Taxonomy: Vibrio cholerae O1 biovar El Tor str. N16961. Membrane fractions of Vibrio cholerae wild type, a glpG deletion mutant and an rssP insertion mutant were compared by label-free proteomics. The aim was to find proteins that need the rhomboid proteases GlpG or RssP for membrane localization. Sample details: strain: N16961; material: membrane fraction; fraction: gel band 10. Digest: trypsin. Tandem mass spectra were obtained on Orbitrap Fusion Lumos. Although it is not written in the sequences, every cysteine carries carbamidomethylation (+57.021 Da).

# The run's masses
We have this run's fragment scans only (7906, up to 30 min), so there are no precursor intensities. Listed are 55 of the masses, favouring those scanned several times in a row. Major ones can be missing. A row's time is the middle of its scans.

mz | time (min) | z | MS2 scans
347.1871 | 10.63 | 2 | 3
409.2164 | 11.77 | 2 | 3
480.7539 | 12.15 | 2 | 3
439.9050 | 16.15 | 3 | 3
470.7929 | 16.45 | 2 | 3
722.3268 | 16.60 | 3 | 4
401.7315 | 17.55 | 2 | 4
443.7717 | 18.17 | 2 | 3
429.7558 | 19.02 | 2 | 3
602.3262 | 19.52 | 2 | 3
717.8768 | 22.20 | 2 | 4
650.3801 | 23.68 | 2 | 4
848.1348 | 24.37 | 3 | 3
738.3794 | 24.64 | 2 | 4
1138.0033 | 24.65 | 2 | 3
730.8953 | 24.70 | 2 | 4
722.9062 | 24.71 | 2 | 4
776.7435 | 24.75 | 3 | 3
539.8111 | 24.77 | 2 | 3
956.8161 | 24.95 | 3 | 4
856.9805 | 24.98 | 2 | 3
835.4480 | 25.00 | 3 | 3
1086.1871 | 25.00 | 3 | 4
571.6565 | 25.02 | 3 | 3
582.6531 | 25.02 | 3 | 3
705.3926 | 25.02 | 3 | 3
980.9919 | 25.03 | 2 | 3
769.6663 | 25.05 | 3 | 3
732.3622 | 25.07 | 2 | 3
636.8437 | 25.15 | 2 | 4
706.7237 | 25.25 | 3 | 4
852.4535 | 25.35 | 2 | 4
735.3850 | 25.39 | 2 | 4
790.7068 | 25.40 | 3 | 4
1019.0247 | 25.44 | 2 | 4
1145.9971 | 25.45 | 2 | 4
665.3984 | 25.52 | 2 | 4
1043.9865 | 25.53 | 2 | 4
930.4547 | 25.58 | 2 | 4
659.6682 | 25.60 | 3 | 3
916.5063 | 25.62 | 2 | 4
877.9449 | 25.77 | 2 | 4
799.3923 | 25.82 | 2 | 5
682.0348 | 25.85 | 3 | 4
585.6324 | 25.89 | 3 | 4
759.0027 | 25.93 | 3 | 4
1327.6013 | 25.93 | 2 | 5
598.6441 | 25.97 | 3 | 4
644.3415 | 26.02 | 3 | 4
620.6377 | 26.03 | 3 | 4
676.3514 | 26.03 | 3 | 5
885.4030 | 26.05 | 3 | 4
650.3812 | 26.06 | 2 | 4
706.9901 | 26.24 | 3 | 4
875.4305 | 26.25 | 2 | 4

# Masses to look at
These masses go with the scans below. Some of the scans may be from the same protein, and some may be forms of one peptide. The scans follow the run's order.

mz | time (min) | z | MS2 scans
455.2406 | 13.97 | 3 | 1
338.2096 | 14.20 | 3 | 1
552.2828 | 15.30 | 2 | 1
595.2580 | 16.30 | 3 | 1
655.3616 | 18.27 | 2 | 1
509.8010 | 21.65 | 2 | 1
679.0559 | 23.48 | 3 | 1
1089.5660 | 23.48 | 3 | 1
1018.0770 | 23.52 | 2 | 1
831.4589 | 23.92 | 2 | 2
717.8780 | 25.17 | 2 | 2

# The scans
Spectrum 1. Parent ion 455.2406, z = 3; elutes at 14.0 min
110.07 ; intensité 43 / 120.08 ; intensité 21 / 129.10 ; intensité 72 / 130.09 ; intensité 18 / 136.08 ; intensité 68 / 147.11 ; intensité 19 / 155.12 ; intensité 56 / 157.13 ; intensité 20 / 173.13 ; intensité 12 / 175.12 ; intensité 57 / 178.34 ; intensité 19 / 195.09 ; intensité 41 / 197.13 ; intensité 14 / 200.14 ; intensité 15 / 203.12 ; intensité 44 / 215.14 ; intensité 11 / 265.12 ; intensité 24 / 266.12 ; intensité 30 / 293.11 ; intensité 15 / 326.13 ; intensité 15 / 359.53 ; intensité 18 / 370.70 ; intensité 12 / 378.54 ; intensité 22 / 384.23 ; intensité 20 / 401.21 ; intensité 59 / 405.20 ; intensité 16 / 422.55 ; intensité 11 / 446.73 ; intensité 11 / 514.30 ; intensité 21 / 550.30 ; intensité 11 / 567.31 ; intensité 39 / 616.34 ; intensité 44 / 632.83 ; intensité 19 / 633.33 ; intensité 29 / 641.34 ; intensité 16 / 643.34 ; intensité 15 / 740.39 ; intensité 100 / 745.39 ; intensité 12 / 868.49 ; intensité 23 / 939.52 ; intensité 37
Interpreted peaks:
175.12	y1 +R
401.21	y3 +PE
514.30	y4 +L
643.34	y5 +E
740.39	y6 +P
370.70	y6++
868.49	y7 +K
939.52	y8 +A
359.53	y9+++ +H
567.31	y10++ +G
378.54	y10+++
632.83	y11++ +M
203.12	a2
195.09	GH internal
200.14	AK internal
266.12	GHA internal
326.13	MGH internal
110.07	imm. H
633.33	y11++ 13C
Best match: VMGHAKPELPER
Assignment confidence: 90%
From: UPF0250 protein VC_0945 (VC_0945, Q9KTF7)

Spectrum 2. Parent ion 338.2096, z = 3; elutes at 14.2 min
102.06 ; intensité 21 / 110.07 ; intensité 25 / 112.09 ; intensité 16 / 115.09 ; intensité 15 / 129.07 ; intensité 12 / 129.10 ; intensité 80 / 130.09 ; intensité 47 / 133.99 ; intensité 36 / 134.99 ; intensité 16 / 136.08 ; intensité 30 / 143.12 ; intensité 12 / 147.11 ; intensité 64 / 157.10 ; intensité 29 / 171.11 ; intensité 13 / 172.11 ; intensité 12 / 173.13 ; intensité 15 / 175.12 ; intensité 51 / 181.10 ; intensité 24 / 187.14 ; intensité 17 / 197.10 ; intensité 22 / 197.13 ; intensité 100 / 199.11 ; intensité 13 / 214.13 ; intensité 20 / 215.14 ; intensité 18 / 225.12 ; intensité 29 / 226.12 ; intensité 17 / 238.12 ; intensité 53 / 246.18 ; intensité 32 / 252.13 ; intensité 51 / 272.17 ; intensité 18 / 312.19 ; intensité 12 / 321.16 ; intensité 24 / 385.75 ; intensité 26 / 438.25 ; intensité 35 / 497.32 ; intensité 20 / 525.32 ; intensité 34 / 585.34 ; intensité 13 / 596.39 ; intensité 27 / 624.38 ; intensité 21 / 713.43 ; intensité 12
Interpreted peaks:
147.11	y1 +K
214.13	b2 +GR
525.32	b5 +IPT
129.10	y1-H2O
130.09	y1-NH3
197.10	b2-NH3
497.32	a5
102.06	imm. E
112.09	imm. R-NH3
Best match: GRIPTLVEK
Assignment confidence: 55%
Runners-up: VTVKEAIPR, 10%; anything else, 35%
From: Citrate lyase alpha chain (citF, A0A0H3AJQ3), if the peptide is right

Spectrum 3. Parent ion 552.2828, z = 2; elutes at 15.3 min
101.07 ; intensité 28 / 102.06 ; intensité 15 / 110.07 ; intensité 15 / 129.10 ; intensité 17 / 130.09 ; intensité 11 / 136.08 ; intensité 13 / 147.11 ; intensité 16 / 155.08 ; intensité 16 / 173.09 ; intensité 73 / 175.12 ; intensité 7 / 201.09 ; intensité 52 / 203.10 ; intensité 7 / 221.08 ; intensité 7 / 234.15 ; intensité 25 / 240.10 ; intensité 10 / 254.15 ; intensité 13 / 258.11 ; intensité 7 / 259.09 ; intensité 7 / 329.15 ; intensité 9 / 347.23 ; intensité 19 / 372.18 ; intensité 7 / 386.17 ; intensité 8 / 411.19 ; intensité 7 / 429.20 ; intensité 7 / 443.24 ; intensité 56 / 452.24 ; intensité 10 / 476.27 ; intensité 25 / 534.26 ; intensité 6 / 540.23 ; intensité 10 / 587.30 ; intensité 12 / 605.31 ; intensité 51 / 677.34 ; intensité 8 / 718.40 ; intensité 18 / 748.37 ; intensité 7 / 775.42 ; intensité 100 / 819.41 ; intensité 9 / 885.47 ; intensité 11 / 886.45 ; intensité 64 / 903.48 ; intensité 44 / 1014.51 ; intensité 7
Interpreted peaks:
147.11	y1 +K
234.15	y2 +S
347.23	y3 +L
476.27	y4 +E
605.31	y5 +E
718.40	y6 +I
775.42	y7 +G
903.48	y8 +Q
452.24	y8++
201.09	b2 +AE
329.15	b3 +Q
386.17	b4 +G
129.10	y1-H2O
130.09	y1-NH3
587.30	y5-H2O
885.47	y8-H2O
886.45	y8-NH3
443.24	y8-H2O++
1014.51	y9-H2O
173.09	a2
240.10	EQ-H2O internal
258.11	EQ internal
259.09	EE internal
372.18	IEE internal
429.20	GIEE internal
101.07	imm. Q
102.06	imm. E
Best match: AEQGIEELSK
Assignment confidence: 99%
From: Cell division protein FtsZ (ftsZ, Q9KPH1)

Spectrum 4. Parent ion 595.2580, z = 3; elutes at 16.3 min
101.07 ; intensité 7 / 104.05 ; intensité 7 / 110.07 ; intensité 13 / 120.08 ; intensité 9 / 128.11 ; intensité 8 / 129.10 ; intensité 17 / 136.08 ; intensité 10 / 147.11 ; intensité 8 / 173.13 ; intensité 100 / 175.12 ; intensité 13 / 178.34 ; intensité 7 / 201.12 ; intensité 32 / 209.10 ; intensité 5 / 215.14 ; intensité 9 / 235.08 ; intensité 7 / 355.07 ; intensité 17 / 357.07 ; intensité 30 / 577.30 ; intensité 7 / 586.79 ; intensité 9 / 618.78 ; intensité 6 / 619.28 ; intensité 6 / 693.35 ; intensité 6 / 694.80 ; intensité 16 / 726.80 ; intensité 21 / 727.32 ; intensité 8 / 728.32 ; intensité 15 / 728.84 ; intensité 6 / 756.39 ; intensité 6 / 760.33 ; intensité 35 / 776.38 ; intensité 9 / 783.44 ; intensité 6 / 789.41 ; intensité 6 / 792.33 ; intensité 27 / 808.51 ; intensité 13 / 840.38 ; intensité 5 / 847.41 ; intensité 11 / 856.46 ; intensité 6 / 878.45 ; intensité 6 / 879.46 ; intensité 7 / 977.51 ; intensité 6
Interpreted peaks:
175.12	y1 +R
840.38	y8
618.78	y12++
726.80	y14++ +SE
792.33	y15++ +M
201.12	b2 +TV
847.41	y9-CH4SO
694.80	y14-CH4SO++
760.33	y15-CH4SO++
173.13	a2
209.10	HA internal
104.05	imm. M
110.07	imm. H
619.28	y12++ 13C
Best match: TVMSEMGHAM(+15.99)M(+15.99)GSGVAR
Assignment confidence: 75%
Runners-up: TVMSEM(+15.99)GHAMM(+15.99)GSGVAR, 10%; anything else, 15%
From: Cell division protein FtsZ (ftsZ, Q9KPH1)

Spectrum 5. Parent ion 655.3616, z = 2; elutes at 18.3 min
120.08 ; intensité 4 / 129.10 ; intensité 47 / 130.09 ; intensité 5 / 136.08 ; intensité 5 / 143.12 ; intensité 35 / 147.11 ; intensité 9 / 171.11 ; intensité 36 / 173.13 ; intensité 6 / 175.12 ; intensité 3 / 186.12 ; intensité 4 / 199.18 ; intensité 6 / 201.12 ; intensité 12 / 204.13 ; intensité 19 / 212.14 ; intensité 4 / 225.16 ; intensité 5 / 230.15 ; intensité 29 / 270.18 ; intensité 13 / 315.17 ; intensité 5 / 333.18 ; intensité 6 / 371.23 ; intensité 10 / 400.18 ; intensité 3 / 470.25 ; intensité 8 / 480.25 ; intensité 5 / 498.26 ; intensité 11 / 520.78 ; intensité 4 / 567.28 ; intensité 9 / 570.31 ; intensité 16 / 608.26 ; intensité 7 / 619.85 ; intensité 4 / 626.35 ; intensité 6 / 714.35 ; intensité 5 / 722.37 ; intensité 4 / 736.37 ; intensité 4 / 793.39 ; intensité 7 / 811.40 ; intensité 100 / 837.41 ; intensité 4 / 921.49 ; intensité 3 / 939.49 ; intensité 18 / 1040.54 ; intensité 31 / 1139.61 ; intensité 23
Interpreted peaks:
147.11	y1 +K
204.13	y2 +G
333.18	y3 +E
480.25	y4 +F
567.28	y5 +S
714.35	y6 +F
811.40	y7 +P
939.49	y8 +K
470.25	y8++
1040.54	y9 +T
520.78	y9++
1139.61	y10 +V
570.31	y10++
619.85	y11++ +V
171.11	b2 +AV
270.18	b3 +V
371.23	b4 +T
129.10	y1-H2O
130.09	y1-NH3
186.12	y2-H2O
315.17	y3-H2O
793.39	y7-H2O
921.49	y8-H2O
143.12	a2
173.13	VT-CO internal
201.12	VT internal
212.14	TK-H2O internal
230.15	TK internal
120.08	imm. F
Best match: AVVTKPFSFEGK
Assignment confidence: 99%
From: Cell division protein FtsZ (ftsZ, Q9KPH1)

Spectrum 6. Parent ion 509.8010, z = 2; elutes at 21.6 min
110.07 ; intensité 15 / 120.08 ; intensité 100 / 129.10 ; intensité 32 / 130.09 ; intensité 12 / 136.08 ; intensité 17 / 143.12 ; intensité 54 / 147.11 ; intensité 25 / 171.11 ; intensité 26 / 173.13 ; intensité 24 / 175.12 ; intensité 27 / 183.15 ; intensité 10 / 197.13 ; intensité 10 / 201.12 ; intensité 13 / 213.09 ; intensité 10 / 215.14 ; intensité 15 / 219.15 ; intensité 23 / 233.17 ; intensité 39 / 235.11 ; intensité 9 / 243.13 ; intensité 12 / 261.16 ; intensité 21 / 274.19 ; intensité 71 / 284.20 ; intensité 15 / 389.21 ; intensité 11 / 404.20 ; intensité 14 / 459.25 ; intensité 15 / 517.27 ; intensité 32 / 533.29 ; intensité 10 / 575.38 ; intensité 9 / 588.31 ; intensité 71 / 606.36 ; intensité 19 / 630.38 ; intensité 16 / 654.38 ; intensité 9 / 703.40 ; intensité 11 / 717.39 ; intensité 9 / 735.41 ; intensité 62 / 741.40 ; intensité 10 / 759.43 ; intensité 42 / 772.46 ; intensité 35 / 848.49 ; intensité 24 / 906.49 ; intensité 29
Interpreted peaks:
147.11	y1 +K
575.38	y5
735.41	y6 +C
848.49	y7 +I
171.11	b2 +GL
284.20	b3 +I
129.10	y1-H2O
130.09	y1-NH3
717.39	y6-H2O
143.12	a2
Best match: GLICLTLTK
Assignment confidence: 99%
From: 3,4-dihydroxy-2-butanone 4-phosphate synthase (ribB, A0A395U6A8)

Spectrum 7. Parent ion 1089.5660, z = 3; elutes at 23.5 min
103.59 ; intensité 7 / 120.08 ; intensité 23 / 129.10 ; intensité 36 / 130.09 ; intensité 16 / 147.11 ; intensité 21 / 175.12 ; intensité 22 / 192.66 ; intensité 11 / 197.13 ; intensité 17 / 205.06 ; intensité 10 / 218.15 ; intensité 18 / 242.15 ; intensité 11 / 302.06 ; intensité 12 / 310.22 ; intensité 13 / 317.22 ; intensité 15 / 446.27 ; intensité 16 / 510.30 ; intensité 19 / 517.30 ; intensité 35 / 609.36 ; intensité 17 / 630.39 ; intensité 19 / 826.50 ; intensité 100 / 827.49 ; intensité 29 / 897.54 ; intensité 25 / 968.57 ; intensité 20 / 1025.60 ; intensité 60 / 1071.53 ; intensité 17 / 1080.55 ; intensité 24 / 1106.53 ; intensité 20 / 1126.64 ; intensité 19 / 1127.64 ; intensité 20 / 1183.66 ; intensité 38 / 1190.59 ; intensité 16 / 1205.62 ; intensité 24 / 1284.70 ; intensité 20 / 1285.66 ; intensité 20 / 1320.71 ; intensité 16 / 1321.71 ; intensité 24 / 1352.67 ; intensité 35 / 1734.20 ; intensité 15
Interpreted peaks:
147.11	y1 +K
218.15	y2 +A
317.22	y3 +V
446.27	y4 +E
517.30	y5 +A
630.39	y6 +I
826.50	y8 +PV
897.54	y9 +A
968.57	y10 +A
1025.60	y11 +G
1126.64	y12 +T
1183.66	y13 +G
1284.70	y14 +T
1106.53	b10
1205.62	b11 +V
1352.67	b12 +F
129.10	y1-H2O
130.09	y1-NH3
197.13	PV internal
205.06	GM(+15.99) internal
120.08	imm. F
1127.64	y12 13C
Best match: IKEFLTGADMVFIAAGM(+15.99)GGGTGTGAAPVIAEVAK
Assignment confidence: 90%
From: Cell division protein FtsZ (ftsZ, Q9KPH1)

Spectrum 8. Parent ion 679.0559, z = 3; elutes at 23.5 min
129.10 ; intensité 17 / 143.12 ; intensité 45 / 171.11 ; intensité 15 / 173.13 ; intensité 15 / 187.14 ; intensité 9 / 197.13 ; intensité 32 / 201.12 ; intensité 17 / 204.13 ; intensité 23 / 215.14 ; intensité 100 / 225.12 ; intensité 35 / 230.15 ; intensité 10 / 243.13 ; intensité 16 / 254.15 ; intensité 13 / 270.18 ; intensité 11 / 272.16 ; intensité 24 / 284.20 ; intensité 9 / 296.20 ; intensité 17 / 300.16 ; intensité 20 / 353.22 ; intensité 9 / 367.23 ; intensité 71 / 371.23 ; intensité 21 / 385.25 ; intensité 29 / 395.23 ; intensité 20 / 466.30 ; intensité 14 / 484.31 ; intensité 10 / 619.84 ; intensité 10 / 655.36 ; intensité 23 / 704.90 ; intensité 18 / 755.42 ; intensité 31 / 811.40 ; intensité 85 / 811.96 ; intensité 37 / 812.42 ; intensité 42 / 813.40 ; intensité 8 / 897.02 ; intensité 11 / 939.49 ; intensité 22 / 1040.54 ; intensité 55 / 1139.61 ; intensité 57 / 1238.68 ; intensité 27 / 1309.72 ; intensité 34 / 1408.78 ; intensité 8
Against scan 5, the neutral mass is about 725.44 Da heavier. Shared peaks include scan 5's y2, y7, y8, y9, y10 and y11++.
Interpreted peaks:
204.13	y2 +GK
811.40	y7
939.49	y8 +K
1040.54	y9 +T
1139.61	y10 +V
1238.68	y11 +V
619.84	y11++
1309.72	y12 +A
655.36	y12++
1408.78	y13 +V
704.90	y13++
755.42	y14++ +T
811.96	y15++ +L
897.02	y17++ +GI
243.13	b2 +EL
300.16	b3 +G
129.10	y1-H2O
225.12	b2-H2O
395.23	b4-H2O
215.14	a2
272.16	a3
143.12	LG-CO internal
171.11	LG internal
173.13	TV-CO internal
201.12	TV internal
230.15	TK internal
270.18	VAV internal
284.20	LGI internal
371.23	TVAV internal
385.25	GILT internal
Best match: ELGILTVAVVTKPFSFEGK
Assignment confidence: 99%
From: Cell division protein FtsZ (ftsZ, Q9KPH1)

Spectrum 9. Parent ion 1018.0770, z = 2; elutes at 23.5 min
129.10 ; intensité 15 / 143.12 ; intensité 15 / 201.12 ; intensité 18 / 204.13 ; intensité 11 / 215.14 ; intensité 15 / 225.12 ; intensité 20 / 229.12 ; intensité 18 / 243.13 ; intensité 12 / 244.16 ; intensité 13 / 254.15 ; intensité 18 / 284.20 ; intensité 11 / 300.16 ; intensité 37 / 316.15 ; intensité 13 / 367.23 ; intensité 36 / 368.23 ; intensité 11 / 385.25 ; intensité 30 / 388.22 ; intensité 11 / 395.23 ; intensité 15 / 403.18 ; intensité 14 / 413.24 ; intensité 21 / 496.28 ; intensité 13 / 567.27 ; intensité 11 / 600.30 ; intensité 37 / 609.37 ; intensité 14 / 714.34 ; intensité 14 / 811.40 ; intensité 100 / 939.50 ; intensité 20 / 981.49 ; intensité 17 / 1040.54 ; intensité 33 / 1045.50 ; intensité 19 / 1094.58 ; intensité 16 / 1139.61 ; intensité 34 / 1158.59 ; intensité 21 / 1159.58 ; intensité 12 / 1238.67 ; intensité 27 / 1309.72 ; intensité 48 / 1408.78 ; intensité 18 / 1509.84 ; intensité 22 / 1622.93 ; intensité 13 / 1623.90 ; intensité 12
Same neutral mass as scan 8, in a different charge state and at about the same time. Recurring here: that scan's y2, y7, y8, y9, y10, y11, y12 and y13.
Interpreted peaks:
204.13	y2 +GK
567.27	y5 +SFE
714.34	y6 +F
811.40	y7 +P
939.50	y8 +K
1040.54	y9 +T
1139.61	y10 +V
1238.67	y11 +V
1309.72	y12 +A
1408.78	y13 +V
1509.84	y14 +T
1622.93	y15 +L
243.13	b2 +EL
300.16	b3 +G
413.24	b4 +I
129.10	y1-H2O
316.15	y3-NH3
225.12	b2-H2O
395.23	b4-H2O
609.37	b6-H2O
215.14	a2
385.25	a4
201.12	TV internal
284.20	LGI internal
Best match: ELGILTVAVVTKPFSFEGK
Assignment confidence: 99%
From: Cell division protein FtsZ (ftsZ, Q9KPH1)

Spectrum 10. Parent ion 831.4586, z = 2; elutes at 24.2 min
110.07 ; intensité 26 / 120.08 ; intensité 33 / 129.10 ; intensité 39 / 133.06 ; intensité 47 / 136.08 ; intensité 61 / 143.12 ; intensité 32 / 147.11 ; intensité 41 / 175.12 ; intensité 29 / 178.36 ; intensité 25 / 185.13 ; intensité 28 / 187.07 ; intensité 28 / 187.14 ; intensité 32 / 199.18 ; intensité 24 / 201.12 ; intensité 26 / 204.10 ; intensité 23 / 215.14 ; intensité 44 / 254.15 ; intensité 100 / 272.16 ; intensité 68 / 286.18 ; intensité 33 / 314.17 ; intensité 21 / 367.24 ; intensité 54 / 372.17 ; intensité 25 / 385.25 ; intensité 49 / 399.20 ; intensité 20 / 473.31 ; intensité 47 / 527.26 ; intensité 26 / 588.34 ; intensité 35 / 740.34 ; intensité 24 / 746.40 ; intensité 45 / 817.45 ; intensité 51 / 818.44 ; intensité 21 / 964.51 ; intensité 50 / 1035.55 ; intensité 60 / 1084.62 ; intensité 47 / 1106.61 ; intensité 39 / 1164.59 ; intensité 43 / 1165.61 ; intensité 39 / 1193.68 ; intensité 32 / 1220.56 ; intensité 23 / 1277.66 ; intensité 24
Interpreted peaks:
147.11	y1 +K
473.31	y4 +NVL
588.34	y5 +N(+0.98)
746.40	y7 +SA
817.45	y8 +A
964.51	y9 +F
1035.55	y10 +A
1164.59	y11 +E
1277.66	y12 +L
272.16	b3 +GIT
385.25	b4 +L
129.10	y1-H2O
254.15	b3-H2O
367.24	b4-H2O
143.12	a2
187.07	AN(+0.98) internal
187.14	IT-CO internal
215.14	IT internal
314.17	LEA internal
120.08	imm. F
Best match: GITLLEAFASAN(+0.98)NVLK
Assignment confidence: 95%
Runners-up: GITLLEAFASANN(+0.98)VLK, 5%
From: Cell division protein FtsZ (ftsZ, Q9KPH1)

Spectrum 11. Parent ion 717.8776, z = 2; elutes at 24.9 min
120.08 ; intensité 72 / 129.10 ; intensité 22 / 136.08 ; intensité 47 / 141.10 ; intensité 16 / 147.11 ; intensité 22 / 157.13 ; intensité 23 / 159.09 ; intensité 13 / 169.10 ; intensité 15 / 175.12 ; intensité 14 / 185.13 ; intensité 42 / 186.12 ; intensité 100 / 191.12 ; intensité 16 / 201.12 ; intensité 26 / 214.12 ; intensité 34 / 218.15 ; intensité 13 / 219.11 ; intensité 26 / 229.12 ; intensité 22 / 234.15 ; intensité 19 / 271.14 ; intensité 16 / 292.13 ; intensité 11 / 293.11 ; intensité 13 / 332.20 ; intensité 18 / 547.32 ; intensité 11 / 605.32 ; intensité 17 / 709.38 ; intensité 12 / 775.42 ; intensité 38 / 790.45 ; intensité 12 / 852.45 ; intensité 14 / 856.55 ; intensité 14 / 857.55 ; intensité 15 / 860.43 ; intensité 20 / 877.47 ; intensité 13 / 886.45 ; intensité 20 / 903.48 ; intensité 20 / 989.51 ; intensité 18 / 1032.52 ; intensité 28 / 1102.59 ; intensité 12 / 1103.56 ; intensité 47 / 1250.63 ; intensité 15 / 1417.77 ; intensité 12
Against scan 3, the neutral mass is about 331.19 Da heavier. The peaks in common include scan 3's y1, y2, y5, y7 and y8.
Interpreted peaks:
147.11	y1 +K
234.15	y2 +S
605.32	y5 +EEL
775.42	y7 +GI
903.48	y8 +Q
1032.52	y9 +E
1103.56	y10 +A
1250.63	y11 +F
185.13	b2 +LA
332.20	b3 +F
129.10	y1-H2O
886.45	y8-NH3
157.13	a2
191.12	AF-CO internal
201.12	LS internal
219.11	AF internal
120.08	imm. F
Best match: LAFAEQGIEELSK
Assignment confidence: 99%
From: Cell division protein FtsZ (ftsZ, Q9KPH1)
Apparently also in the isolation window: NVGAYEVSVQLHSEVFATAK, charge 3, m/z 717.03; its peaks: b2 214.12, y2 218.15, b3 271.14, y8 852.45, y9 989.51, y10 1102.59

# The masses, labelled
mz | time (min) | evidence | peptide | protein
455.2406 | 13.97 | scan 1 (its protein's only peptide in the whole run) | VMGHAKPELPER | VC_0945 (rests on one peptide)
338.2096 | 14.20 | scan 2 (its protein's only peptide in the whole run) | GRIPTLVEK (uncertain) | citF, if the peptide is right (rests on one peptide)
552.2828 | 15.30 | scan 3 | AEQGIEELSK | ftsZ
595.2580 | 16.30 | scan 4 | TVMSEMGHAM(+15.99)M(+15.99)GSGVAR (site uncertain) | ftsZ
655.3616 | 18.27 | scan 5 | AVVTKPFSFEGK | ftsZ
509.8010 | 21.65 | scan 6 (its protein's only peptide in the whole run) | GLICLTLTK | ribB (rests on one peptide)
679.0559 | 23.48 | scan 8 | ELGILTVAVVTKPFSFEGK | ftsZ
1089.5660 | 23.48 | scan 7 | IKEFLTGADMVFIAAGM(+15.99)GGGTGTGAAPVIAEVAK | ftsZ
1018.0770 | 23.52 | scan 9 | ELGILTVAVVTKPFSFEGK | ftsZ
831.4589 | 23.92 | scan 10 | GITLLEAFASAN(+0.98)NVLK (site uncertain) | ftsZ
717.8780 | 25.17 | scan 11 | LAFAEQGIEELSK | ftsZ

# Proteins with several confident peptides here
- Scans 3, 4, 5, 7, 8, 9, 10 and 11: 7 peptides of Cell division protein FtsZ (ftsZ, Q9KPH1). These scans cover residues 89-141, 144-156, 176-191 and 216-232 of its 398 residues.